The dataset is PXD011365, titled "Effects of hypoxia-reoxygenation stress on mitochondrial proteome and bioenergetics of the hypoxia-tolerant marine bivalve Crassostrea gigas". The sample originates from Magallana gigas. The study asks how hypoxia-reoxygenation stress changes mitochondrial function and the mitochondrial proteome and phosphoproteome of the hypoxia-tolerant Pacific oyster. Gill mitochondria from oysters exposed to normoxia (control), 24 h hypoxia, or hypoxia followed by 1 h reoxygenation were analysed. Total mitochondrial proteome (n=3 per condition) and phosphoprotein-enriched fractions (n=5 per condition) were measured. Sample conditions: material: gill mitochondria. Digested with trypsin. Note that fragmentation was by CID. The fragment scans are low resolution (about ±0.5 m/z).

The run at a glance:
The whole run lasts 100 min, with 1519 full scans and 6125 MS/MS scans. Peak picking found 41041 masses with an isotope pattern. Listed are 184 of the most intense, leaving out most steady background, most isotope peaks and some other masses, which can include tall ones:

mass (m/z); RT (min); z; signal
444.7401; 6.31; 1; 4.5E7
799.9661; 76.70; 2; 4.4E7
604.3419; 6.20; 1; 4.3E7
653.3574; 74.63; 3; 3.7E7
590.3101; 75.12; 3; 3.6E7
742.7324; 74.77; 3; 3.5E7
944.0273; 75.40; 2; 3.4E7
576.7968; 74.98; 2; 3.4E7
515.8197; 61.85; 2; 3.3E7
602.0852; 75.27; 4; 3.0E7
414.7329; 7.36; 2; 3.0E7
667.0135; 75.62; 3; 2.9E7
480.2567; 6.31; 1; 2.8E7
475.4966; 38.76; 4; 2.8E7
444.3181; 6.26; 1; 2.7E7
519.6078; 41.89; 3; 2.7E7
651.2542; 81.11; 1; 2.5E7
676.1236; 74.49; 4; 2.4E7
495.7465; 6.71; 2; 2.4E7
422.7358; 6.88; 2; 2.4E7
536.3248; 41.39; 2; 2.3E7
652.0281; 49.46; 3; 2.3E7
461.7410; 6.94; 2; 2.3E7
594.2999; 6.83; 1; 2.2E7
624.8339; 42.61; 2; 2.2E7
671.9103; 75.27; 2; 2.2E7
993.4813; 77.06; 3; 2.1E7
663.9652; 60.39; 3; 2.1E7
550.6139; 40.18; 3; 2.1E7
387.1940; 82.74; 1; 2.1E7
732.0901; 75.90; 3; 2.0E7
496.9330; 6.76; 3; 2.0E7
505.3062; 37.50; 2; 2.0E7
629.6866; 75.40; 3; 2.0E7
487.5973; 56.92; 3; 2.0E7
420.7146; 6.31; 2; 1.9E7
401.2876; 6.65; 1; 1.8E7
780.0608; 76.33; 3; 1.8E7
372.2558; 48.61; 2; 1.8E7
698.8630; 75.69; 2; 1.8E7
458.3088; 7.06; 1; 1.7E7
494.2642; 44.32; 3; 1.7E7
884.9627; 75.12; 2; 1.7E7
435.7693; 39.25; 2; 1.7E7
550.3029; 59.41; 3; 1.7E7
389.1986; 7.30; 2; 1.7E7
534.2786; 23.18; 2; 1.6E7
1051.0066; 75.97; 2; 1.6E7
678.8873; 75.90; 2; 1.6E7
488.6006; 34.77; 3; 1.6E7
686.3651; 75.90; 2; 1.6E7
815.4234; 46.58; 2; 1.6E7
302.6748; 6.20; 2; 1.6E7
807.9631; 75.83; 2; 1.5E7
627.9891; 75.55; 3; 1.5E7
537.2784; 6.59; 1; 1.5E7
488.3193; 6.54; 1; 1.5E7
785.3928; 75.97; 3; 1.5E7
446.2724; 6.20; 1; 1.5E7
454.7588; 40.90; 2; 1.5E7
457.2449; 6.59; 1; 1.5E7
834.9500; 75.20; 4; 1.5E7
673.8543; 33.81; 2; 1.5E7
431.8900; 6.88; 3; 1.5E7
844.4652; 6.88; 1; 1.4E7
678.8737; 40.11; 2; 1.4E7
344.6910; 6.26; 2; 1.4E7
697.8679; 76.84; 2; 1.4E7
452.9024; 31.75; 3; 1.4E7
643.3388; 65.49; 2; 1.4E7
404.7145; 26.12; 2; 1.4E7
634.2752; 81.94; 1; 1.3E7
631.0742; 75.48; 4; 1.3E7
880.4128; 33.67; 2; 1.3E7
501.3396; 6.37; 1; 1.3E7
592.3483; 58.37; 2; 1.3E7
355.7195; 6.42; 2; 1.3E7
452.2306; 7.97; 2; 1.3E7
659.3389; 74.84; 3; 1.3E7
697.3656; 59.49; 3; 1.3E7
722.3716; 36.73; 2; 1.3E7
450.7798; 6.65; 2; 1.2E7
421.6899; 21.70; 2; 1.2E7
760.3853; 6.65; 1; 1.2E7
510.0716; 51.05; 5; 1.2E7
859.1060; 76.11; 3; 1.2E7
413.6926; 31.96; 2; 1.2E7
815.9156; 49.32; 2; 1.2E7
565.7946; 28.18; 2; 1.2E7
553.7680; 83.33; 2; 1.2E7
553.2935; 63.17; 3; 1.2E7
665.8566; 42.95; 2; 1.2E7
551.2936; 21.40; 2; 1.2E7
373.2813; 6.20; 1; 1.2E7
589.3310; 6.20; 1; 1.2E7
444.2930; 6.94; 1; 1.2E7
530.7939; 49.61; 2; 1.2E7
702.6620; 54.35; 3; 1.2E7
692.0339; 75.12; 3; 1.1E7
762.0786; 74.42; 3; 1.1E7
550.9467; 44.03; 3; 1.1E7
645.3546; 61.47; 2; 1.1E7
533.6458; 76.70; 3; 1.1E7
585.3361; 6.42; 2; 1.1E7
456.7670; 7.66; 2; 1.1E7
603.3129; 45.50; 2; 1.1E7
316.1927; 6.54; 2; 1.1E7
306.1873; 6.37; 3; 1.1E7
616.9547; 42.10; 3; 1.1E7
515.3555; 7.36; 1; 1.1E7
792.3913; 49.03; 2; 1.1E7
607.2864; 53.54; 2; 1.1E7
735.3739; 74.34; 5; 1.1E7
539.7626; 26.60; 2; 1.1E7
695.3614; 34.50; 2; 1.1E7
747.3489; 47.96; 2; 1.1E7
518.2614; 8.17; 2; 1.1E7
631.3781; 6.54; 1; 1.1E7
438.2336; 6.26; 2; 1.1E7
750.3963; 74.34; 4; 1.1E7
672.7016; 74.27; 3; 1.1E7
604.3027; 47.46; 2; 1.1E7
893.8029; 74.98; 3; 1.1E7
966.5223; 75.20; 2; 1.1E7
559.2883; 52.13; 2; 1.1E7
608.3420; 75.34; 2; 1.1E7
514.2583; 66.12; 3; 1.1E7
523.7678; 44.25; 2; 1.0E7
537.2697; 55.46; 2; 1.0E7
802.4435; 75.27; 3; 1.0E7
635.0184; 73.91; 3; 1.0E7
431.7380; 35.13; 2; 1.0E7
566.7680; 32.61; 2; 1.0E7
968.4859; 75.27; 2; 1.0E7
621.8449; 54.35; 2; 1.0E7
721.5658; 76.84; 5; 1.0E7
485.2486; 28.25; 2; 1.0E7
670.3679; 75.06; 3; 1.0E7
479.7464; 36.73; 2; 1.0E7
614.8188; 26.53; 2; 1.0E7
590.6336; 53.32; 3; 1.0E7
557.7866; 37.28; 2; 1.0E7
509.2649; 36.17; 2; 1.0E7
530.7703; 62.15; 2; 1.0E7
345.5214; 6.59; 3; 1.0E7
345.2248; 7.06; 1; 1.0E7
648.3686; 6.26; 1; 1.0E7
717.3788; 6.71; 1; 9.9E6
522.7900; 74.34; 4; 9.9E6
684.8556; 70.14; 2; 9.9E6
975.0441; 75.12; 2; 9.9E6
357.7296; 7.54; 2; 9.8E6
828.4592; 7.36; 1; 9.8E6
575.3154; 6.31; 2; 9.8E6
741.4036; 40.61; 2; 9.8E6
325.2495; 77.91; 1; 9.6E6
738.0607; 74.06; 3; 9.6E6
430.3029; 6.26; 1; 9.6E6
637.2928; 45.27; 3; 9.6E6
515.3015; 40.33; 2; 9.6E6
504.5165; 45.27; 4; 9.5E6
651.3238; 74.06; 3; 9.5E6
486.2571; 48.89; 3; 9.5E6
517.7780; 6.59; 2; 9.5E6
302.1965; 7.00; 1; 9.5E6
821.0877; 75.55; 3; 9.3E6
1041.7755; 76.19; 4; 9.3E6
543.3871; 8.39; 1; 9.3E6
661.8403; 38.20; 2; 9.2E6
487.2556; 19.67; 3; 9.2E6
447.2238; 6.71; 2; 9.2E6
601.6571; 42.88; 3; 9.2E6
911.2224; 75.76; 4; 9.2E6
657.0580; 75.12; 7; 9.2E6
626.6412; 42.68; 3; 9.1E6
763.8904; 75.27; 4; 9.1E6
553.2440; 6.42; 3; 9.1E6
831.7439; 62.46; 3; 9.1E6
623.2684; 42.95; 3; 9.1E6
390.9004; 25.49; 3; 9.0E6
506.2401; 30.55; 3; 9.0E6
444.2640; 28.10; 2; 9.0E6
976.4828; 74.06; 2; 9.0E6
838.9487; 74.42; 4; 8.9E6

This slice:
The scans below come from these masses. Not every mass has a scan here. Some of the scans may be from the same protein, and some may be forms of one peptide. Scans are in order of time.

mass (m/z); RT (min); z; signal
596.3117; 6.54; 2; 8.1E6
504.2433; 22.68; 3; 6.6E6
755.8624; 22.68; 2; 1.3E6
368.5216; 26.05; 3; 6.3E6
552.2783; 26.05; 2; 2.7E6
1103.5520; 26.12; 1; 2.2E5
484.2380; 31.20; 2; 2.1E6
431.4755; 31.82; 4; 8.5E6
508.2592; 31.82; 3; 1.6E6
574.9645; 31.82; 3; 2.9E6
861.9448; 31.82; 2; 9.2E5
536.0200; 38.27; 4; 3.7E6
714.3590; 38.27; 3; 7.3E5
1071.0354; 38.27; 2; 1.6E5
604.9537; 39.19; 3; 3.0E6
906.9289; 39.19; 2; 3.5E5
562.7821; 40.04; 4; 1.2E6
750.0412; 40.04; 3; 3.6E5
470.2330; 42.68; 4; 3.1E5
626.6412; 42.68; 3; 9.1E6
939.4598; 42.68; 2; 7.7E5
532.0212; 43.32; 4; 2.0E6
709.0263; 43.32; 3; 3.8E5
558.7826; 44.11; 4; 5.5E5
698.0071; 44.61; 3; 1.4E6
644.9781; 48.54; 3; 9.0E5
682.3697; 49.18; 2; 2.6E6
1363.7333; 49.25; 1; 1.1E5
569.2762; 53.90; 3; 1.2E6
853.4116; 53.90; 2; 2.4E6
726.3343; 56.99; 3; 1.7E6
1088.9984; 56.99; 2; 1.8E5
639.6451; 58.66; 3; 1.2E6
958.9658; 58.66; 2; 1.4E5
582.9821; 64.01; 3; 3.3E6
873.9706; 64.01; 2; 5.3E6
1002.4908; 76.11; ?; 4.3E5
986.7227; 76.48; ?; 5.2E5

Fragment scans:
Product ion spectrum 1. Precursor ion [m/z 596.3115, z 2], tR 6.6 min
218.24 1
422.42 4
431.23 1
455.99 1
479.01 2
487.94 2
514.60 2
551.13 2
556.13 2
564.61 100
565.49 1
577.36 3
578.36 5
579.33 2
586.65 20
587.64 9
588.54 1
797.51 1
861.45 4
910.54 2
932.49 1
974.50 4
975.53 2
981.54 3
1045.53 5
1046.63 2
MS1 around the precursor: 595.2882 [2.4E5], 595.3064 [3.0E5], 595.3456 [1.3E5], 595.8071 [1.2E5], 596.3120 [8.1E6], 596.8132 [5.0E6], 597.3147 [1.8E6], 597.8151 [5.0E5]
Suggested sequence: RM(ox)GEQATALAK
Probability correct: 0.90
From: Propionyl-CoA carboxylase alpha chain, mitochondrial (A0A8W8IXM5, Magallana gigas)
Fragment ions: 218.24 -> y2; 861.45 -> b8; 974.50 -> b9; 975.53 -> b9 iso1; 1045.53 -> b10; 1046.63 -> b10 iso1

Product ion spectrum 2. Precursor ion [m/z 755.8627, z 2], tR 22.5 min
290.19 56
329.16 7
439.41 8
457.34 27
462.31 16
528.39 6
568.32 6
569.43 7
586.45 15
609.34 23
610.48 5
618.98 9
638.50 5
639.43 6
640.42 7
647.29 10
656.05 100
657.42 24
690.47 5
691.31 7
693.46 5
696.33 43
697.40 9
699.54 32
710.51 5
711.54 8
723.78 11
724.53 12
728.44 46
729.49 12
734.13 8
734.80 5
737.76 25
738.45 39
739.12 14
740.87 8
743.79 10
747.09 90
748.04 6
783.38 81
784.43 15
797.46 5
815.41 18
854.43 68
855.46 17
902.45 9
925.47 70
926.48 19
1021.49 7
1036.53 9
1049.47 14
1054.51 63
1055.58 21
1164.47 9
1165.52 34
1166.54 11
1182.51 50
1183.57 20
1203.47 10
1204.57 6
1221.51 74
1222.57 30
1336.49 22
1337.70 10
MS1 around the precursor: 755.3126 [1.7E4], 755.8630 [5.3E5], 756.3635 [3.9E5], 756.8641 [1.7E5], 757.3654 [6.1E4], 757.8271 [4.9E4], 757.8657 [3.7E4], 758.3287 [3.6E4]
Suggested sequence: LSKQEAASSFGDDR
Probability correct: 0.99
From: Propionyl-CoA carboxylase alpha chain, mitochondrial (A0A8W8IXM5, Magallana gigas)
Fragment ions: 290.19 -> y2; 329.16 -> b3; 439.41 -> b4-H2O; 457.34 -> b4; 462.31 -> y4; 568.32 -> b5-H2O; 569.43 -> b5-NH3; 586.45 -> b5; 609.34 -> y5; 610.48 -> y5 iso1; 639.43 -> b6-H2O; 640.42 -> b6-NH3; 656.05 -> y12^2+; 657.42 -> b6; 690.47 -> y13-H2O^2+; 696.33 -> y6; 697.40 -> y6 iso1; 699.54 -> y13^2+; 710.51 -> b7-H2O; 728.44 -> b7; 729.49 -> b7 iso1; 747.09 -> prec-H2O^2+; 783.38 -> y7; 784.43 -> y7 iso1; 797.46 -> b8-H2O; 815.41 -> b8; 854.43 -> y8; 855.46 -> y8 iso1; 902.45 -> b9; 925.47 -> y9; 926.48 -> y9 iso1; 1021.49 -> a10; 1036.53 -> y10-H2O; 1049.47 -> b10; 1054.51 -> y10; 1055.58 -> y10 iso1; 1164.47 -> y11-H2O; 1165.52 -> y11-NH3; 1166.54 -> y11-NH3 iso1; 1182.51 -> y11; 1183.57 -> y11 iso1; 1221.51 -> b12; 1222.57 -> b12 iso1

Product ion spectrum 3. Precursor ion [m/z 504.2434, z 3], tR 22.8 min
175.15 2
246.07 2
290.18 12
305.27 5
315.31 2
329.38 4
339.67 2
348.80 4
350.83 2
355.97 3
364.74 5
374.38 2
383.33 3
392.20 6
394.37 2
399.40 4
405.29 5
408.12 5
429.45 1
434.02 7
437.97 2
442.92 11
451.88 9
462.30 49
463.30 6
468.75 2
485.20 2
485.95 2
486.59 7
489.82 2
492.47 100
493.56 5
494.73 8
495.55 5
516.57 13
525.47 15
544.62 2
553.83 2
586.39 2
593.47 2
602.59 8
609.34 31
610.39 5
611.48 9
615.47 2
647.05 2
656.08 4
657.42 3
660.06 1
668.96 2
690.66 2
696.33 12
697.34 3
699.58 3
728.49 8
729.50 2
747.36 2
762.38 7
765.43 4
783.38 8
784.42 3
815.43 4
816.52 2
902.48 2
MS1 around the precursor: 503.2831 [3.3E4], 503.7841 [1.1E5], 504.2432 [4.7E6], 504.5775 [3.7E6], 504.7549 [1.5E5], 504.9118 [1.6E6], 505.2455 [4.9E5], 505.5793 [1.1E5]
The same neutral mass as scan 2, at another charge and at about the same time. The peaks in common include that scan's b9, y2, y4, y5, y6, y7, y12^2+ and y13^2+.
Suggested sequence: LSKQEAASSFGDDR
Probability correct: 0.99
From: Propionyl-CoA carboxylase alpha chain, mitochondrial (A0A8W8IXM5, Magallana gigas)
Fragment ions: 290.18 -> y2; 364.74 -> b7^2+; 392.20 -> y7^2+; 405.29 -> y3; 442.92 -> b9-H2O^2+; 451.88 -> b9^2+; 462.30 -> y4; 516.57 -> b10-H2O^2+; 525.47 -> b10^2+; 553.83 -> b11^2+; 586.39 -> b5; 609.34 -> y5; 610.39 -> y5 iso1; 611.48 -> b12^2+; 656.08 -> y12^2+; 657.42 -> b6; 668.96 -> b13^2+; 696.33 -> y6; 697.34 -> y6 iso1; 699.58 -> y13^2+; 728.49 -> b7; 729.50 -> b7 iso1; 783.38 -> y7; 784.42 -> y7 iso1; 815.43 -> b8; 816.52 -> b8 iso1; 902.48 -> b9

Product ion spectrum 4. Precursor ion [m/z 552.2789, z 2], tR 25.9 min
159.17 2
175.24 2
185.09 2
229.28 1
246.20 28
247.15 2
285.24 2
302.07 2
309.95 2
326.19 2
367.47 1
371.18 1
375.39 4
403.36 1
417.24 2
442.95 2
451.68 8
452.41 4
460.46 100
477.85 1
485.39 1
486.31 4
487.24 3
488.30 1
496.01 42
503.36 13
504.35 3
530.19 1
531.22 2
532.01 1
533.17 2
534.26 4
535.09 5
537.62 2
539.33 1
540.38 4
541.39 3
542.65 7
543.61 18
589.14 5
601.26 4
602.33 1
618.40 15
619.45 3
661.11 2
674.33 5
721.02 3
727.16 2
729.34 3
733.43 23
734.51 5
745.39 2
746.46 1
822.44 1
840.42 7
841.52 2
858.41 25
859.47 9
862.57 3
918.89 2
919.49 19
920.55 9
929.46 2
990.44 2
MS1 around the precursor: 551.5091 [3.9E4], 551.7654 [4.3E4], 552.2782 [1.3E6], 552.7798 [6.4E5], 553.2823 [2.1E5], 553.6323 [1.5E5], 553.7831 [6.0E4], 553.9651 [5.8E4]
Suggested sequence: IAWDDKEAR
Probability correct: 0.99
From: Propionyl-CoA carboxylase alpha chain, mitochondrial (A0A8W8IXM5, Magallana gigas) (or a close relative)
Fragment ions: 185.09 -> b2; 246.20 -> y2; 309.95 -> y5^2+; 375.39 -> y3; 460.46 -> y7^2+; 496.01 -> y8^2+; 503.36 -> y4; 504.35 -> y4 iso1; 543.61 -> prec-H2O^2+; 618.40 -> y5; 619.45 -> y5 iso1; 729.34 -> b6; 733.43 -> y6; 734.51 -> y6 iso1; 840.42 -> b7-H2O; 858.41 -> b7; 859.47 -> b7 iso1; 919.49 -> y7; 920.55 -> y7 iso1; 929.46 -> b8; 990.44 -> y8

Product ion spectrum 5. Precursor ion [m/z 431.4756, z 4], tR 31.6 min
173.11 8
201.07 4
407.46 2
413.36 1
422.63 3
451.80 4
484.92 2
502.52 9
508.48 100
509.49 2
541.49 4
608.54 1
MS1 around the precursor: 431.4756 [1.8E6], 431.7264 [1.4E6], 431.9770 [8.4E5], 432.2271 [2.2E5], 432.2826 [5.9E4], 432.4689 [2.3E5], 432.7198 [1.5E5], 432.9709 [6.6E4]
Suggested sequence: TVAVHSEADSLSLHTR
Probability correct: 0.90
From: Propionyl-CoA carboxylase alpha chain, mitochondrial (A0A8W8IXM5, Magallana gigas)
Fragment ions: 173.11 -> a2; 201.07 -> b2; 413.36 -> y3; 451.80 -> y12^3+; 484.92 -> y13^3+; 502.52 -> y14-H2O^3+; 508.48 -> b5 or y14^3+; 541.49 -> y15^3+

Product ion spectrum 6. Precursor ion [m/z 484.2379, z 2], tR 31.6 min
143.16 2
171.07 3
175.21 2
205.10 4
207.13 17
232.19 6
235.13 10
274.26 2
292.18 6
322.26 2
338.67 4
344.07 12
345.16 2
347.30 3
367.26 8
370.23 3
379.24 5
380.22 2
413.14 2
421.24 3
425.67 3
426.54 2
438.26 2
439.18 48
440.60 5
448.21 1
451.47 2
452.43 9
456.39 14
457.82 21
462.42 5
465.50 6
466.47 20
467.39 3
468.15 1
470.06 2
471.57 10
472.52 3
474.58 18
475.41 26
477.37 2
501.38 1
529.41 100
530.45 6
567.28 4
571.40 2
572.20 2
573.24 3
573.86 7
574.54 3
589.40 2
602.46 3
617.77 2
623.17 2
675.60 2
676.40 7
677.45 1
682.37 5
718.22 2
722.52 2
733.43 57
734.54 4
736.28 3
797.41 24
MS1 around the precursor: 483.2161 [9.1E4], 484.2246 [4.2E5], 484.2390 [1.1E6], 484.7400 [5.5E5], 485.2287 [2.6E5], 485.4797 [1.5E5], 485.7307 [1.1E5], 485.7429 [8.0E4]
Suggested sequence: SFGM(ox)PSIGR
Probability correct: 0.99
From: Propionyl-CoA carboxylase alpha chain, mitochondrial (A0A8W8IXM5, Magallana gigas)
Fragment ions: 175.21 -> y1; 207.13 -> a2; 232.19 -> y2; 235.13 -> b2; 292.18 -> b3; 367.26 -> y7^2+; 421.24 -> b4-H2O; 439.18 -> b4; 475.41 -> prec-H2O^2+; 529.41 -> y5; 530.45 -> y5 iso1; 676.40 -> y6; 677.45 -> y6 iso1; 733.43 -> y7; 734.54 -> y7 iso1

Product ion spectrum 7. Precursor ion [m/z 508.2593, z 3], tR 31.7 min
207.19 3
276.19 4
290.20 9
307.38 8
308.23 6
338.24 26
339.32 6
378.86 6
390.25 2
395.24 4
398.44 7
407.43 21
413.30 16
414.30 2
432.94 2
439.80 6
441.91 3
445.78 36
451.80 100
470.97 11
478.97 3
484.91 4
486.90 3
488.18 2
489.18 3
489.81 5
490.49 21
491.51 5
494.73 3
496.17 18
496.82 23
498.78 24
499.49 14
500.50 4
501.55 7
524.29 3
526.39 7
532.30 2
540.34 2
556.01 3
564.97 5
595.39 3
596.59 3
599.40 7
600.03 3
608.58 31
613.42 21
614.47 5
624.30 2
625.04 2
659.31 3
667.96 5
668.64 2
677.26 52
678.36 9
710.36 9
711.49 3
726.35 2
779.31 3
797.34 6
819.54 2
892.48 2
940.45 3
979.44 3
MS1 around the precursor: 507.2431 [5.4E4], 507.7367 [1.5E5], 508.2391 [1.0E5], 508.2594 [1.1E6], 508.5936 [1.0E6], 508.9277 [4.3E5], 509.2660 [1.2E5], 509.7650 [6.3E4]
Suggested sequence: AVHSEADSLSLHTR
Probability correct: 0.99
From: Propionyl-CoA carboxylase alpha chain, mitochondrial (A0A8W8IXM5, Magallana gigas)
Fragment ions: 207.19 -> y3^2+; 276.19 -> y2; 290.20 -> b3-H2O; 407.43 -> y7^2+; 413.30 -> y3; 414.30 -> y3 iso1; 445.78 -> y12-H2O^3+; 451.80 -> y12^3+; 490.49 -> b10-H2O^2+; 499.49 -> b10^2+; 524.29 -> b5; 526.39 -> y4; 564.97 -> y10^2+; 608.58 -> y11^2+; 613.42 -> y5; 614.47 -> y5 iso1; 677.26 -> y12^2+; 710.36 -> b7; 711.49 -> b7 iso1; 797.34 -> b8; 892.48 -> b9-H2O

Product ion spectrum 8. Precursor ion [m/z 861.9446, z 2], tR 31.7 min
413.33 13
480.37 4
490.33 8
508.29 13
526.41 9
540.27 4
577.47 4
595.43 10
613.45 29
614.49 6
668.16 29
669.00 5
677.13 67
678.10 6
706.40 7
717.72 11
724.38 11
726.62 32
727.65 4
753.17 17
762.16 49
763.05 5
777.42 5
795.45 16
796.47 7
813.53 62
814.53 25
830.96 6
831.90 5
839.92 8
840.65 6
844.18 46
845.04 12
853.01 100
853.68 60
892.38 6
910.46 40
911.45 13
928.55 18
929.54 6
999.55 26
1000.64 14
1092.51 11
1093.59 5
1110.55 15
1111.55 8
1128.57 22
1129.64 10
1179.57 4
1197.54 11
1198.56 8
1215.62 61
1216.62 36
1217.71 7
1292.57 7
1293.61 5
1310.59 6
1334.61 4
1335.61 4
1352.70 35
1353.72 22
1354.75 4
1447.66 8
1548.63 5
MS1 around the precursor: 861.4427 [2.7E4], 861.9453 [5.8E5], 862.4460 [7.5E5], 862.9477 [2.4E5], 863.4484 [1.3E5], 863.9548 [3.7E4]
Against scan 7, the neutral mass is about 200.12 Da heavier. The two peak together, so the shorter may have broken off the longer in the ion source. Recurring here: scan 7's y3, y4, y5 and y12^2+. Shifted by that mass: that scan's b5 to 724.38 (b7 here), b7 to 910.46 (b9 here).
Suggested sequence: TVAVHSEADSLSLHTR
Probability correct: 0.99
From: Propionyl-CoA carboxylase alpha chain, mitochondrial (A0A8W8IXM5, Magallana gigas)
Fragment ions: 413.33 -> y3; 480.37 -> a5; 490.33 -> b5-H2O; 508.29 -> b5; 526.41 -> y4; 577.47 -> b6-H2O; 595.43 -> b6; 613.45 -> y5; 614.49 -> y5 iso1; 677.13 -> y12^2+; 706.40 -> b7-H2O; 724.38 -> b7; 726.62 -> y13^2+ or y6; 762.16 -> y14^2+; 777.42 -> b8-H2O; 795.45 -> b8; 813.53 -> y7; 814.53 -> y7 iso1; 853.01 -> prec-H2O^2+; 892.38 -> b9-H2O; 910.46 -> b9; 928.55 -> y8; 929.54 -> y8 iso1; 999.55 -> y9; 1000.64 -> y9 iso1; 1092.51 -> b11-H2O; 1110.55 -> b11; 1128.57 -> y10; 1129.64 -> y10 iso1; 1179.57 -> b12-H2O; 1197.54 -> b12; 1215.62 -> y11; 1216.62 -> y11 iso1; 1292.57 -> b13-H2O; 1293.61 -> b13-H2O iso1; 1310.59 -> b13; 1334.61 -> y12-H2O; 1352.70 -> y12; 1353.72 -> y12 iso1; 1447.66 -> b14

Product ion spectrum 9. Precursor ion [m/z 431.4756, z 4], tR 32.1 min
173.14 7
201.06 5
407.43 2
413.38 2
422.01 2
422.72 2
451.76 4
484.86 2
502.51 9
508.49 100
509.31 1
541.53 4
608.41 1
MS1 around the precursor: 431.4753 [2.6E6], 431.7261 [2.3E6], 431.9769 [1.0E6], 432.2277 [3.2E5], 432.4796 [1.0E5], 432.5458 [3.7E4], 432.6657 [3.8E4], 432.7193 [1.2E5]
The same precursor as scan 5. The peaks in common include scan 5's b2, y3, y12^3+, y13^3+ and y15^3+.
Suggested sequence: TVAVHSEADSLSLHTR
Probability correct: 0.90
From: Propionyl-CoA carboxylase alpha chain, mitochondrial (A0A8W8IXM5, Magallana gigas)
Fragment ions: 173.14 -> a2; 201.06 -> b2; 413.38 -> y3; 451.76 -> y12^3+; 484.86 -> y13^3+; 502.51 -> y14-H2O^3+; 508.49 -> b5 or y14^3+; 541.53 -> y15^3+

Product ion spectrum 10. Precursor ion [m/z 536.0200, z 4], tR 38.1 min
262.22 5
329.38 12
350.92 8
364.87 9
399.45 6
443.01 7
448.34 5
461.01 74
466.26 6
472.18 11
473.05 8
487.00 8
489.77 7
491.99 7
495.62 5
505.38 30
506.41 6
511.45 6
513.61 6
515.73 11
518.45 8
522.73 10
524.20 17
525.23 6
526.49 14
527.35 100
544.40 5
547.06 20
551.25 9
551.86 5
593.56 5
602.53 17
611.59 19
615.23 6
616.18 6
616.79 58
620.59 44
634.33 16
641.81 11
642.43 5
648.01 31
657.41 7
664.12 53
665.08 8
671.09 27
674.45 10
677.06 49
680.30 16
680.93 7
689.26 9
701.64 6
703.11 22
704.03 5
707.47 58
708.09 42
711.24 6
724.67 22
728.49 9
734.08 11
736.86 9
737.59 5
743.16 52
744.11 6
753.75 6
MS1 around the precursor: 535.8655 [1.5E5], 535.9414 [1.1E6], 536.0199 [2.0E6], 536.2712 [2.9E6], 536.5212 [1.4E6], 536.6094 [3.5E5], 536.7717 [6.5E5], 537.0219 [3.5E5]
Against scan 3, this peptide measures about 630.34 Da heavier. The peaks in common include that scan's b6 and b7. Moved by the same mass, divided by the ion's charge: that scan's y7^2+ to 707.47 (y12^2+ here).
Suggested sequence: LSKQEAASSFGDDRM(ox)LIEK
Probability correct: 0.99
From: Propionyl-CoA carboxylase alpha chain, mitochondrial (A0A8W8IXM5, Magallana gigas)
Fragment ions: 329.38 -> b6^2+ or b3; 364.87 -> b7^2+ or y9^3+; 461.01 -> y7^2+; 472.18 -> y12^3+; 547.06 -> y9^2+; 602.53 -> b12-H2O^2+; 611.59 -> b12^2+ or y10-H2O^2+; 620.59 -> y10^2+; 648.01 -> y17^3+; 657.41 -> b6; 664.12 -> y11^2+; 677.06 -> y18^3+; 707.47 -> y12^2+; 728.49 -> b7; 743.16 -> y13^2+

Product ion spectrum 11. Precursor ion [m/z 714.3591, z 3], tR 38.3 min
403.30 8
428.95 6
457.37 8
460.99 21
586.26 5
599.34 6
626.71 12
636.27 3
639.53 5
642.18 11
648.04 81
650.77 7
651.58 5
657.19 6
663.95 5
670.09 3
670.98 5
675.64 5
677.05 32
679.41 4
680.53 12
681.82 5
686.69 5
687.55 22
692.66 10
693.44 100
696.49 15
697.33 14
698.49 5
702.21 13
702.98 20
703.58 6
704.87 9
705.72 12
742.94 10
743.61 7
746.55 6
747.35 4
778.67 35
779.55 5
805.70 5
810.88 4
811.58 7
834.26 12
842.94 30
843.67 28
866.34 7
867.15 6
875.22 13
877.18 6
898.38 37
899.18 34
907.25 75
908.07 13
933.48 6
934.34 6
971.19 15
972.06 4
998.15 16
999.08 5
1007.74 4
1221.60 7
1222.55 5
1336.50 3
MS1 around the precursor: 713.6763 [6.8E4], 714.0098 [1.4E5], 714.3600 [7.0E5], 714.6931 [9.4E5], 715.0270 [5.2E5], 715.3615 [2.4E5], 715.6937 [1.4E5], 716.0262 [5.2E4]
Same neutral mass as scan 10, at another charge and at about the same time. Recurring here: that scan's y7^2+, y11^2+, y13^2+, y17^3+ and y18^3+.
Suggested sequence: LSKQEAASSFGDDRM(ox)LIEK
Probability correct: 0.99
From: Propionyl-CoA carboxylase alpha chain, mitochondrial (A0A8W8IXM5, Magallana gigas)
Fragment ions: 403.30 -> y6^2+; 457.37 -> b4; 460.99 -> y7^2+; 586.26 -> b5; 648.04 -> y17^3+; 663.95 -> y11^2+; 677.05 -> y18^3+; 742.94 -> y13^2+; 778.67 -> y14^2+; 842.94 -> y15^2+; 877.18 -> b16^2+; 907.25 -> y16^2+; 933.48 -> b17^2+; 971.19 -> y17^2+; 998.15 -> b18^2+; 1221.60 -> b12; 1222.55 -> b12 iso1; 1336.50 -> b13

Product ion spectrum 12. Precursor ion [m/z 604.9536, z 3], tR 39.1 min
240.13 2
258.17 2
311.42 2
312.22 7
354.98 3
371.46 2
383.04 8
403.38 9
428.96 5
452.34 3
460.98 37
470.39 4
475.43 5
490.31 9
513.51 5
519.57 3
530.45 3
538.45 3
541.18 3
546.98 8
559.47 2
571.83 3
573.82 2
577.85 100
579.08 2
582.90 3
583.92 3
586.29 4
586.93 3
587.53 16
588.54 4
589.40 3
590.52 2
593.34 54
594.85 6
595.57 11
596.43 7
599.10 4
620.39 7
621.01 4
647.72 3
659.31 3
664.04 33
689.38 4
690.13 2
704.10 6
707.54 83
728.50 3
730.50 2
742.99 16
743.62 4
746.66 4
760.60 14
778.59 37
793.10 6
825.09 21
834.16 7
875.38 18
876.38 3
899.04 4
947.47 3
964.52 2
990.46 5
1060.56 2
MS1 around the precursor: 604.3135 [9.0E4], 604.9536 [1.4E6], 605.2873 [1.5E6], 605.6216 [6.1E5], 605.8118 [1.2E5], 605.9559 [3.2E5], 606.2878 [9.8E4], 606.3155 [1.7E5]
Relative to scan 10, the neutral mass is about 328.21 Da lighter. Shared peaks include that scan's y7^2+, y9^2+, y10^2+, y11^2+, y12^2+ and y13^2+.
Suggested sequence: QEAASSFGDDRM(ox)LIEK
Probability correct: 0.99
From: Propionyl-CoA carboxylase alpha chain, mitochondrial (A0A8W8IXM5, Magallana gigas)
Fragment ions: 240.13 -> b2-H2O; 383.04 -> b4-NH3; 403.38 -> y6^2+; 460.98 -> y7^2+; 546.98 -> y9^2+; 582.90 -> b11^2+; 620.39 -> y10^2+; 664.04 -> y11^2+; 707.54 -> y12^2+; 742.99 -> y13^2+; 760.60 -> b14-H2O^2+; 778.59 -> y14^2+; 825.09 -> b15-H2O^2+; 875.38 -> b9-H2O

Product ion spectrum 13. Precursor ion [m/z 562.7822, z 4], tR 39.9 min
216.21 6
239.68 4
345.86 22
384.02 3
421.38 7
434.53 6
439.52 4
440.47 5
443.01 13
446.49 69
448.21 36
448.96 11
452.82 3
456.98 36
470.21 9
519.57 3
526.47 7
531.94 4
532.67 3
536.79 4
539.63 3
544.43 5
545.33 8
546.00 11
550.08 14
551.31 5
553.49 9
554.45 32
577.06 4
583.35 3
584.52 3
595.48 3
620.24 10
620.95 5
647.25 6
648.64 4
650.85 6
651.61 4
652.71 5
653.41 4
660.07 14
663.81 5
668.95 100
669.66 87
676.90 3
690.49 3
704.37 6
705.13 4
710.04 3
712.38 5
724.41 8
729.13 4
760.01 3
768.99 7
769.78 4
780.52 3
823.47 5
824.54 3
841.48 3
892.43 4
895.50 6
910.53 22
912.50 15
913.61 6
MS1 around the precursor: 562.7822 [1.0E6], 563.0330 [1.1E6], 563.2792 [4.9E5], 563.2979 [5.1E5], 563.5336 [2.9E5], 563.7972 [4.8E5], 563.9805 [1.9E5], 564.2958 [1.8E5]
Suggested sequence: NQKVIEEAPSTFVDPDM(ox)RR
Probability correct: 0.99
From: Propionyl-CoA carboxylase alpha chain, mitochondrial (A0A8W8IXM5, Magallana gigas)
Fragment ions: 345.86 -> y5^2+; 446.49 -> y11^3+; 456.98 -> b8^2+; 470.21 -> b4; 550.08 -> y14-H2O^3+; 583.35 -> b5; 620.24 -> y10^2+; 660.07 -> y11-H2O^2+; 668.95 -> y11^2+; 669.66 -> y17^3+; 704.37 -> y12^2+; 712.38 -> b6; 768.99 -> y13^2+; 823.47 -> b7-H2O; 824.54 -> b7-H2O iso1; 841.48 -> b7; 912.50 -> b8; 913.61 -> b8 iso1

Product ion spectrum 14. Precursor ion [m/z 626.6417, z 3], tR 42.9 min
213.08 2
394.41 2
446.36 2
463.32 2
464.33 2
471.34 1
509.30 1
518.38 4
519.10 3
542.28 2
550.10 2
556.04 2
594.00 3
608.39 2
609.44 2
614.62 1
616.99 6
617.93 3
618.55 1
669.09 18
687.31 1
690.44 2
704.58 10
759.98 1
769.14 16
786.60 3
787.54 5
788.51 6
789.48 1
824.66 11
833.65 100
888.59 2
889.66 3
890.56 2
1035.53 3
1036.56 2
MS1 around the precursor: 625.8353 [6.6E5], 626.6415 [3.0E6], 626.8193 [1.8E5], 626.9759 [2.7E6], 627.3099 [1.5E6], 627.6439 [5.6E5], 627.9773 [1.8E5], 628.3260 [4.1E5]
Against scan 13, this peptide measures about 370.20 Da lighter. The peaks in common include scan 13's y11^2+, y12^2+ and y13^2+. Moved by the same mass: that scan's b5 to 213.08 (b2 here).
Suggested sequence: VIEEAPSTFVDPDM(ox)RR
Probability correct: 0.90
From: Propionyl-CoA carboxylase alpha chain, mitochondrial (A0A8W8IXM5, Magallana gigas)
Fragment ions: 213.08 -> b2; 556.04 -> y14^3+; 669.09 -> y11^2+; 704.58 -> y12^2+; 769.14 -> y13^2+; 824.66 -> y14-H2O^2+; 833.65 -> y14^2+

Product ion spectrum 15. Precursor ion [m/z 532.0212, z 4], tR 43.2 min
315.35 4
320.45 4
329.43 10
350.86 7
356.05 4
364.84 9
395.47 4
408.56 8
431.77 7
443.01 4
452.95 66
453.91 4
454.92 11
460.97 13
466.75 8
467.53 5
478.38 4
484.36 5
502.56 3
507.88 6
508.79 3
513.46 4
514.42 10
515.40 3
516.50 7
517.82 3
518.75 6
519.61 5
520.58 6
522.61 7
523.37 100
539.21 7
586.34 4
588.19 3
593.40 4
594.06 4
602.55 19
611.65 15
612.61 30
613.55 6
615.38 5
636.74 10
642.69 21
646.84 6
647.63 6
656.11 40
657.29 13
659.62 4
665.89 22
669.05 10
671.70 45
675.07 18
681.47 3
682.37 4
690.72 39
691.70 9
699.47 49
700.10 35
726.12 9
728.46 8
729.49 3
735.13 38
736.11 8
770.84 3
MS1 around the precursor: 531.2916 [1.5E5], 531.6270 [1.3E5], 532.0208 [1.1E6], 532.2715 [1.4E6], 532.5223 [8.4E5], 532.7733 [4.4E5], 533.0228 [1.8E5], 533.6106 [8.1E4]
Compared with scan 10, the neutral mass is about 16.00 Da lighter. Shared peaks include scan 10's b7. Shifted by that mass, divided by the ion's charge: that scan's y7^2+ to 452.95, y10^2+ to 612.61, y11^2+ to 656.11, y12^2+ to 699.47, y12^3+ to 466.75.
Suggested sequence: LSKQEAASSFGDDRMLIEK
Probability correct: 0.99
From: Propionyl-CoA carboxylase alpha chain, mitochondrial (A0A8W8IXM5, Magallana gigas)
Fragment ions: 329.43 -> b6^2+ or b3; 364.84 -> b7^2+; 408.56 -> b8^2+ or y10^3+; 452.95 -> y7^2+; 466.75 -> y12^3+; 586.34 -> b5; 612.61 -> y10^2+; 642.69 -> y17^3+; 656.11 -> y11^2+; 669.05 -> b13^2+; 671.70 -> y18^3+; 699.47 -> y12^2+; 728.46 -> b7; 729.49 -> b7 iso1; 735.13 -> y13^2+

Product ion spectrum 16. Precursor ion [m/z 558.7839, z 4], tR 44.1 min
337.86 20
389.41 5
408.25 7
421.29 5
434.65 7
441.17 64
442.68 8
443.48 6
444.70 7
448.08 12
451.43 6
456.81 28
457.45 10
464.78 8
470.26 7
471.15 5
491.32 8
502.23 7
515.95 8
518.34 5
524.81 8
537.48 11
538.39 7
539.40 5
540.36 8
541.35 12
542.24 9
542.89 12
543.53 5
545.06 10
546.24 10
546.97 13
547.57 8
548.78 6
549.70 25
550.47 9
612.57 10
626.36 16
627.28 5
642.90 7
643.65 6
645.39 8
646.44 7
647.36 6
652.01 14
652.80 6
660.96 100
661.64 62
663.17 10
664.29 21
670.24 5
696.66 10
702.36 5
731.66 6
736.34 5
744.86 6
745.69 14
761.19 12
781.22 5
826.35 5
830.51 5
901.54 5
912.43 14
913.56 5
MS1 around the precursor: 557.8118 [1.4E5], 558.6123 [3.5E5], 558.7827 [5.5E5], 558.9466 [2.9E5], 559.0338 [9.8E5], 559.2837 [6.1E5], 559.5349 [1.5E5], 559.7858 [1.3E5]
Against scan 13, the neutral mass is about 15.99 Da lighter. The peaks in common include that scan's b4, b8 and b8^2+. Moved by the same mass, divided by the ion's charge: scan 13's y5^2+ to 337.86, y10^2+ to 612.57, y11^2+ to 660.96, y11^3+ to 441.17, y12^2+ to 696.66.
Suggested sequence: NQKVIEEAPSTFVDPDMRR
Probability correct: 0.99
From: Propionyl-CoA carboxylase alpha chain, mitochondrial (A0A8W8IXM5, Magallana gigas)
Fragment ions: 337.86 -> y5^2+; 441.17 -> y11^3+; 456.81 -> b8^2+; 464.78 -> y12^3+; 470.26 -> b4; 612.57 -> y10^2+; 660.96 -> y11^2+; 696.66 -> y12^2+; 761.19 -> y13^2+; 912.43 -> b8; 913.56 -> b8 iso1

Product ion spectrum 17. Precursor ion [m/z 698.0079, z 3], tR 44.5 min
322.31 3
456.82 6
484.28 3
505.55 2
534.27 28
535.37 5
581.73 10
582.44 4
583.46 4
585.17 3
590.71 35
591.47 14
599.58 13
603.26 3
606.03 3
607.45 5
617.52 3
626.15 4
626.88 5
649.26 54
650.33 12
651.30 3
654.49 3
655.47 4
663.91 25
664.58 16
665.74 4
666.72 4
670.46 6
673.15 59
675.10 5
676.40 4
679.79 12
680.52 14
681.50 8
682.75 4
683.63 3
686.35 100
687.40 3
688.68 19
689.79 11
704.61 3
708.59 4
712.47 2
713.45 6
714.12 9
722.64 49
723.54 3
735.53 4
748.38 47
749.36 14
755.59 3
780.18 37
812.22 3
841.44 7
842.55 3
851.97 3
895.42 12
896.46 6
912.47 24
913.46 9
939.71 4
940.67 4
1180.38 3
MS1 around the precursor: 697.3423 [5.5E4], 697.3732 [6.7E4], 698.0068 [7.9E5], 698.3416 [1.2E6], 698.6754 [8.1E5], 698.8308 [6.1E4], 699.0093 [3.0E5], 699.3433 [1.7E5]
Compared with scan 13, this peptide measures about 156.10 Da lighter. Recurring here: scan 13's b5, b6, b7, b8 and b8^2+. Moved by the same mass, divided by the ion's charge: that scan's y11^2+ to 590.71 (y10^2+ here).
Suggested sequence: NQKVIEEAPSTFVDPDM(ox)R
Probability correct: 0.99
From: Propionyl-CoA carboxylase alpha chain, mitochondrial (A0A8W8IXM5, Magallana gigas)
Fragment ions: 322.31 -> y2; 456.82 -> b8^2+; 534.27 -> y4; 535.37 -> y4 iso1; 581.73 -> y10-H2O^2+; 583.46 -> b5; 590.71 -> y10^2+; 599.58 -> b11^2+; 649.26 -> y5; 650.33 -> y5 iso1; 663.91 -> b12-H2O^2+; 673.15 -> b12^2+; 712.47 -> b6; 722.64 -> b13^2+; 748.38 -> y6; 749.36 -> y6 iso1; 755.59 -> y13^2+; 780.18 -> b14^2+; 841.44 -> b7; 842.55 -> b7 iso1; 895.42 -> y7; 896.46 -> y7 iso1; 912.47 -> b8; 913.46 -> b8 iso1

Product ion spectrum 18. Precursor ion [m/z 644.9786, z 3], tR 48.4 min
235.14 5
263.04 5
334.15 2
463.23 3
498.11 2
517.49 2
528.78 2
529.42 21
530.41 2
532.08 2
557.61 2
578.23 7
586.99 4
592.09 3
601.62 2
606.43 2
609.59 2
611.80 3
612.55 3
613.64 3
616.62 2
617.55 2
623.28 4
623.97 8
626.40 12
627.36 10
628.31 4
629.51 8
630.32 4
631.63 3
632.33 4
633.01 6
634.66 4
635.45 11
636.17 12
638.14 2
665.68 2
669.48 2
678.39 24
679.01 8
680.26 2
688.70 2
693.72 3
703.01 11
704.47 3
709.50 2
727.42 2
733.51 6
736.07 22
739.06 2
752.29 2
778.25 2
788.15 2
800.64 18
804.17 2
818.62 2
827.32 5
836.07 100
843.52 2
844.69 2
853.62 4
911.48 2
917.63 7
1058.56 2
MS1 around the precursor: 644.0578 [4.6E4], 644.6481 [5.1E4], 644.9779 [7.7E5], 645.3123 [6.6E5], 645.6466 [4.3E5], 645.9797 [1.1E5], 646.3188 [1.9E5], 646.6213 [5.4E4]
Suggested sequence: VYAEDPYKSFGM(ox)PSIGR
Probability correct: 0.99
From: Propionyl-CoA carboxylase alpha chain, mitochondrial (A0A8W8IXM5, Magallana gigas)
Fragment ions: 235.14 -> a2; 263.04 -> b2; 334.15 -> b3; 463.23 -> b4; 529.42 -> y5; 530.41 -> y5 iso1; 578.23 -> b5; 629.51 -> b11^2+; 678.39 -> y12^2+; 703.01 -> b12^2+; 733.51 -> y7; 736.07 -> y13^2+; 800.64 -> y14^2+; 836.07 -> y15^2+; 917.63 -> y16^2+

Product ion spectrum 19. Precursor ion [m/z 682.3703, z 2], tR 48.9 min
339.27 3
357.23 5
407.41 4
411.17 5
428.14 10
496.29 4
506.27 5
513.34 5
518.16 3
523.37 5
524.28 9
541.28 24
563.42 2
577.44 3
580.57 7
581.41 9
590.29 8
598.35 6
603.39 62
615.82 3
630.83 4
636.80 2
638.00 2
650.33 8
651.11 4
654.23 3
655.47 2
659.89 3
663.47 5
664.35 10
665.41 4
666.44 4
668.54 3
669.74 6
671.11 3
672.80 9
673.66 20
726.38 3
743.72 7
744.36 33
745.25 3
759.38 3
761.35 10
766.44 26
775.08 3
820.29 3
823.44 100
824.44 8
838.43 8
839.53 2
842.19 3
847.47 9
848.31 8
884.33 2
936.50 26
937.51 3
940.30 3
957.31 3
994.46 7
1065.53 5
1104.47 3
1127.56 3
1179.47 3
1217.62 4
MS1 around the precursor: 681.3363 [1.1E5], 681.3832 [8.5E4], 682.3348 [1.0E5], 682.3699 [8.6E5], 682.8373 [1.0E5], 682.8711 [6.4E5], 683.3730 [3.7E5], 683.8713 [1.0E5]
Suggested sequence: LANEIGYPVM(ox)IK
Probability correct: 0.99
From: Propionyl-CoA carboxylase alpha chain, mitochondrial (A0A8W8IXM5, Magallana gigas)
Fragment ions: 411.17 -> b4-NH3; 428.14 -> b4; 506.27 -> y4; 513.34 -> a5; 523.37 -> b5-H2O; 524.28 -> b5-NH3; 541.28 -> b5; 581.41 -> y10-H2O^2+ or b6-NH3; 590.29 -> y10^2+; 598.35 -> b6; 603.39 -> y5; 673.66 -> prec-H2O^2+; 744.36 -> b7-NH3; 745.25 -> b7-NH3 iso1; 761.35 -> b7; 766.44 -> y6; 823.44 -> y7; 824.44 -> y7 iso1; 936.50 -> y8; 937.51 -> y8 iso1; 1065.53 -> y9; 1104.47 -> b10; 1217.62 -> b11

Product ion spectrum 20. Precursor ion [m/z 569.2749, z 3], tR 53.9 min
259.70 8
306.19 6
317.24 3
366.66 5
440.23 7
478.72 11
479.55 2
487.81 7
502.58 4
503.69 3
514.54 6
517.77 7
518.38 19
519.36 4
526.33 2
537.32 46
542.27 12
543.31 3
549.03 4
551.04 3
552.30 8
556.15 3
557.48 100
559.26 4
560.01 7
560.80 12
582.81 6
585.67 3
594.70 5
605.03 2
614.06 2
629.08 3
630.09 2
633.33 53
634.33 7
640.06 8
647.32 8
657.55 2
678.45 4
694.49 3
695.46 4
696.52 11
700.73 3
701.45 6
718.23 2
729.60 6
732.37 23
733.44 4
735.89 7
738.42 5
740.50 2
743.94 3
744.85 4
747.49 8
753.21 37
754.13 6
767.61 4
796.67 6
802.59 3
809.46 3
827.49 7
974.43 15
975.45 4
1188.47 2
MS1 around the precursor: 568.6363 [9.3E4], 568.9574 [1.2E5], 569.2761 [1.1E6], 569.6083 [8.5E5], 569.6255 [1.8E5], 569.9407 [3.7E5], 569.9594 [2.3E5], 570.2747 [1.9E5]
Suggested sequence: VIEEAPSTFVDPDMR
Probability correct: 0.99
From: Propionyl-CoA carboxylase alpha chain, mitochondrial (A0A8W8IXM5, Magallana gigas)
Fragment ions: 259.70 -> y4^2+; 306.19 -> y2; 366.66 -> y6^2+; 440.23 -> y7^2+; 478.72 -> b9-H2O^2+; 487.81 -> b9^2+; 518.38 -> y4; 519.36 -> y4 iso1; 537.32 -> b10^2+; 542.27 -> b5; 543.31 -> b5 iso1; 582.81 -> y10^2+; 633.33 -> y5; 732.37 -> y6; 733.44 -> y6 iso1; 747.49 -> y13^2+; 809.46 -> b8-H2O; 827.49 -> b8; 974.43 -> b9; 975.45 -> b9 iso1

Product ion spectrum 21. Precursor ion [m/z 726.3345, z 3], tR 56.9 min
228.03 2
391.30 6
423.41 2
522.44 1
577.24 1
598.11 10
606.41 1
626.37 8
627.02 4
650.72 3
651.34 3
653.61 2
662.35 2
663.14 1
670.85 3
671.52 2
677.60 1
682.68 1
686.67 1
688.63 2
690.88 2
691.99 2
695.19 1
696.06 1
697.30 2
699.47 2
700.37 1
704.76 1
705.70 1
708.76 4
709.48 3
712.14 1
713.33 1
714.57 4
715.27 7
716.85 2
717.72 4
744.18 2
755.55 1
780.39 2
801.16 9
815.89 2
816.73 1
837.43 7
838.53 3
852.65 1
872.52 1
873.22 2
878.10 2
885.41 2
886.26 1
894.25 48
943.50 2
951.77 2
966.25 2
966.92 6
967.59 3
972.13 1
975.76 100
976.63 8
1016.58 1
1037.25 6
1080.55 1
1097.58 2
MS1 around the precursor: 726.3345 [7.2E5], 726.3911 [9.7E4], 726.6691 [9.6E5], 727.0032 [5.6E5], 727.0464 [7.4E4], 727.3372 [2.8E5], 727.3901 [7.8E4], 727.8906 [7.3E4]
Suggested sequence: NLYWNDKYNEGEEVFEK
Probability correct: 0.99
From: Propionyl-CoA carboxylase alpha chain, mitochondrial (A0A8W8IXM5, Magallana gigas)
Fragment ions: 228.03 -> b2; 391.30 -> b3; 598.11 -> b9-NH3^2+; 651.34 -> y5; 670.85 -> b10^2+; 699.47 -> b11^2+; 744.18 -> y12^2+; 801.16 -> y13^2+; 837.43 -> y7; 838.53 -> y7 iso1; 894.25 -> y14^2+; 951.77 -> b15^2+; 975.76 -> y15^2+

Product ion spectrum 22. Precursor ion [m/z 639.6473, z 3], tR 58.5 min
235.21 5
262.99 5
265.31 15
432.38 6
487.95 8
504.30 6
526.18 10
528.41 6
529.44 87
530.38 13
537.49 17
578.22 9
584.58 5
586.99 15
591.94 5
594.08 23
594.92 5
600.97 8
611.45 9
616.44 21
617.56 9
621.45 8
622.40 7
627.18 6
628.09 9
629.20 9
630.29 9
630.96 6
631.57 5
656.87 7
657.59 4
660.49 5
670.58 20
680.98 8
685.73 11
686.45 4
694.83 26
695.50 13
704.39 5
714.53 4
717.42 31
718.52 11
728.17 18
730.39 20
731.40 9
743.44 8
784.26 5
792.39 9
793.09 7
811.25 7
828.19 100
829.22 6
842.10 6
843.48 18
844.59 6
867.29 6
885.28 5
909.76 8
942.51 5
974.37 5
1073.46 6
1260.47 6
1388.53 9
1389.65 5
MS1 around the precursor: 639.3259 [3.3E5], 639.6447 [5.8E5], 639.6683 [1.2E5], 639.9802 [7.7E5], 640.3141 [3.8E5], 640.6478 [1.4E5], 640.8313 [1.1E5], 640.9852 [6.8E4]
Against scan 18, this peptide measures about 15.99 Da lighter. The peaks in common include that scan's b2, b5, b11^2+ and y5. Moved by the same mass, divided by the ion's charge: that scan's b12^2+ to 694.83, y7 to 717.42, y12^2+ to 670.58, y13^2+ to 728.17, y14^2+ to 792.39.
Suggested sequence: VYAEDPYKSFGMPSIGR
Probability correct: 0.99
From: Propionyl-CoA carboxylase alpha chain, mitochondrial (A0A8W8IXM5, Magallana gigas)
Fragment ions: 235.21 -> a2; 262.99 -> b2; 265.31 -> y5^2+; 432.38 -> y4; 529.44 -> y5; 530.38 -> y5 iso1; 578.22 -> b5; 591.94 -> b10-H2O^2+; 629.20 -> b11^2+; 660.49 -> y6; 670.58 -> y12^2+; 685.73 -> b12-H2O^2+; 694.83 -> b12^2+; 717.42 -> y7; 718.52 -> y7 iso1; 728.17 -> y13^2+; 743.44 -> b13^2+; 792.39 -> y14^2+; 828.19 -> y15^2+; 843.48 -> b15^2+; 909.76 -> y16^2+; 1388.53 -> b12; 1389.65 -> b12 iso1

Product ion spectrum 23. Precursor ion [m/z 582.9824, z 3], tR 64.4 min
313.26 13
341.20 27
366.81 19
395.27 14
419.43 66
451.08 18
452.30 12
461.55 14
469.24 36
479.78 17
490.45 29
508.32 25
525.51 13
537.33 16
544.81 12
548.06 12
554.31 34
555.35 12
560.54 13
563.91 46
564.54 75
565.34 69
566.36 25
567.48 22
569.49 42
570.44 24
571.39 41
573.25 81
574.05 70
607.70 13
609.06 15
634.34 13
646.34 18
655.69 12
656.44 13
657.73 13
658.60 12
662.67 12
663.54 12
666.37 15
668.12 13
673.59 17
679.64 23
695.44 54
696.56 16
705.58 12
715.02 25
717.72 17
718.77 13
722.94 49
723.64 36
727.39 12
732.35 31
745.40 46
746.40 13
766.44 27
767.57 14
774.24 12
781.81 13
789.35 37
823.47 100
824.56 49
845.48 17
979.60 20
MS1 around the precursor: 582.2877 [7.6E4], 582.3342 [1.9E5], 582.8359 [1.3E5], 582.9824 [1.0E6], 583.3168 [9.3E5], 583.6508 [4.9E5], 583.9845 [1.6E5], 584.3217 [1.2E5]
Suggested sequence: LADIGVEFIGPSSNSIK
Probability correct: 0.90
From: Propionyl-CoA carboxylase alpha chain, mitochondrial (A0A8W8IXM5, Magallana gigas)
Fragment ions: 366.81 -> y7^2+; 395.27 -> y8^2+ or b4-H2O; 479.78 -> b9^2+; 508.32 -> b10^2+; 525.51 -> y10^2+; 569.49 -> b6; 668.12 -> y13^2+; 732.35 -> y7; 781.81 -> y15^2+; 789.35 -> y8; 845.48 -> b8

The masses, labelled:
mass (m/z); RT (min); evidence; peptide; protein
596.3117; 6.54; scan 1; RM(ox)GEQATALAK; Propionyl-CoA carboxylase alpha chain, mitochondrial (A0A8W8IXM5)
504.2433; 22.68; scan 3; LSKQEAASSFGDDR; Propionyl-CoA carboxylase alpha chain, mitochondrial (A0A8W8IXM5)
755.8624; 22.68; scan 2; LSKQEAASSFGDDR; Propionyl-CoA carboxylase alpha chain, mitochondrial (A0A8W8IXM5)
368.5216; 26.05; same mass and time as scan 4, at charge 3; IAWDDKEAR; Propionyl-CoA carboxylase alpha chain, mitochondrial (A0A8W8IXM5) (or a close relative)
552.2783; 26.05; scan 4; IAWDDKEAR; Propionyl-CoA carboxylase alpha chain, mitochondrial (A0A8W8IXM5) (or a close relative)
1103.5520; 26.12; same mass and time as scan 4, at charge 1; IAWDDKEAR; Propionyl-CoA carboxylase alpha chain, mitochondrial (A0A8W8IXM5) (or a close relative)
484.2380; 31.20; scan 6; SFGM(ox)PSIGR; Propionyl-CoA carboxylase alpha chain, mitochondrial (A0A8W8IXM5)
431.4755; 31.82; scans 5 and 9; TVAVHSEADSLSLHTR; Propionyl-CoA carboxylase alpha chain, mitochondrial (A0A8W8IXM5)
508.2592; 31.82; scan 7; AVHSEADSLSLHTR; Propionyl-CoA carboxylase alpha chain, mitochondrial (A0A8W8IXM5)
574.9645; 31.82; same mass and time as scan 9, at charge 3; TVAVHSEADSLSLHTR; Propionyl-CoA carboxylase alpha chain, mitochondrial (A0A8W8IXM5)
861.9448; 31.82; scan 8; TVAVHSEADSLSLHTR; Propionyl-CoA carboxylase alpha chain, mitochondrial (A0A8W8IXM5)
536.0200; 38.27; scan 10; LSKQEAASSFGDDRM(ox)LIEK; Propionyl-CoA carboxylase alpha chain, mitochondrial (A0A8W8IXM5)
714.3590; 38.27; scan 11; LSKQEAASSFGDDRM(ox)LIEK; Propionyl-CoA carboxylase alpha chain, mitochondrial (A0A8W8IXM5)
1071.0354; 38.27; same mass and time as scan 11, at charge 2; LSKQEAASSFGDDRM(ox)LIEK; Propionyl-CoA carboxylase alpha chain, mitochondrial (A0A8W8IXM5)
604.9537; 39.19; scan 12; QEAASSFGDDRM(ox)LIEK; Propionyl-CoA carboxylase alpha chain, mitochondrial (A0A8W8IXM5)
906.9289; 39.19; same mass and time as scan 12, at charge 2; QEAASSFGDDRM(ox)LIEK; Propionyl-CoA carboxylase alpha chain, mitochondrial (A0A8W8IXM5)
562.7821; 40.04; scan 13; NQKVIEEAPSTFVDPDM(ox)RR; Propionyl-CoA carboxylase alpha chain, mitochondrial (A0A8W8IXM5)
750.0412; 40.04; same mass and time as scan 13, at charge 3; NQKVIEEAPSTFVDPDM(ox)RR; Propionyl-CoA carboxylase alpha chain, mitochondrial (A0A8W8IXM5)
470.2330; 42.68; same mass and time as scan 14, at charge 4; VIEEAPSTFVDPDM(ox)RR; Propionyl-CoA carboxylase alpha chain, mitochondrial (A0A8W8IXM5)
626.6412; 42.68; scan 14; VIEEAPSTFVDPDM(ox)RR; Propionyl-CoA carboxylase alpha chain, mitochondrial (A0A8W8IXM5)
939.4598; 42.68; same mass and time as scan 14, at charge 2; VIEEAPSTFVDPDM(ox)RR; Propionyl-CoA carboxylase alpha chain, mitochondrial (A0A8W8IXM5)
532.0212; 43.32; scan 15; LSKQEAASSFGDDRMLIEK; Propionyl-CoA carboxylase alpha chain, mitochondrial (A0A8W8IXM5)
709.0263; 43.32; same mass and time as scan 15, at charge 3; LSKQEAASSFGDDRMLIEK; Propionyl-CoA carboxylase alpha chain, mitochondrial (A0A8W8IXM5)
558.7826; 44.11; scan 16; NQKVIEEAPSTFVDPDMRR; Propionyl-CoA carboxylase alpha chain, mitochondrial (A0A8W8IXM5)
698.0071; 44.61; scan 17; NQKVIEEAPSTFVDPDM(ox)R; Propionyl-CoA carboxylase alpha chain, mitochondrial (A0A8W8IXM5)
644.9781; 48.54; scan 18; VYAEDPYKSFGM(ox)PSIGR; Propionyl-CoA carboxylase alpha chain, mitochondrial (A0A8W8IXM5)
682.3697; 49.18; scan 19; LANEIGYPVM(ox)IK; Propionyl-CoA carboxylase alpha chain, mitochondrial (A0A8W8IXM5)
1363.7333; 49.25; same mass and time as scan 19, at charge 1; LANEIGYPVM(ox)IK; Propionyl-CoA carboxylase alpha chain, mitochondrial (A0A8W8IXM5)
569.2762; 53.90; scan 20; VIEEAPSTFVDPDMR; Propionyl-CoA carboxylase alpha chain, mitochondrial (A0A8W8IXM5)
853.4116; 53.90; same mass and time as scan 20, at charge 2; VIEEAPSTFVDPDMR; Propionyl-CoA carboxylase alpha chain, mitochondrial (A0A8W8IXM5)
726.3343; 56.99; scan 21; NLYWNDKYNEGEEVFEK; Propionyl-CoA carboxylase alpha chain, mitochondrial (A0A8W8IXM5)
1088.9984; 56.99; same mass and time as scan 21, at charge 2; NLYWNDKYNEGEEVFEK; Propionyl-CoA carboxylase alpha chain, mitochondrial (A0A8W8IXM5)
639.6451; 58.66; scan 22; VYAEDPYKSFGMPSIGR; Propionyl-CoA carboxylase alpha chain, mitochondrial (A0A8W8IXM5)
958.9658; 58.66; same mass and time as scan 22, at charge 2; VYAEDPYKSFGMPSIGR; Propionyl-CoA carboxylase alpha chain, mitochondrial (A0A8W8IXM5)
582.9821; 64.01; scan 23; LADIGVEFIGPSSNSIK; Propionyl-CoA carboxylase alpha chain, mitochondrial (A0A8W8IXM5)
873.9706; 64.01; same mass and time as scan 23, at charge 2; LADIGVEFIGPSSNSIK; Propionyl-CoA carboxylase alpha chain, mitochondrial (A0A8W8IXM5)
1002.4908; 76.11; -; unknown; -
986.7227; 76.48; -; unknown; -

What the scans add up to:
- Scans 1, 2, 3, 4, 5, 6, 7, 8, 9, 10, 11, 12, 13, 14, 15, 16, 17, 18, 19, 20, 21, 22 and 23: 16 peptides of Propionyl-CoA carboxylase alpha chain, mitochondrial (A0A8W8IXM5, Magallana gigas). These scans cover residues 42-58, 82-97, 149-165, 201-212, 224-232, 237-255, 289-318 and 393-409 of its 721 residues. 1 of the peptides could also come from a close relative.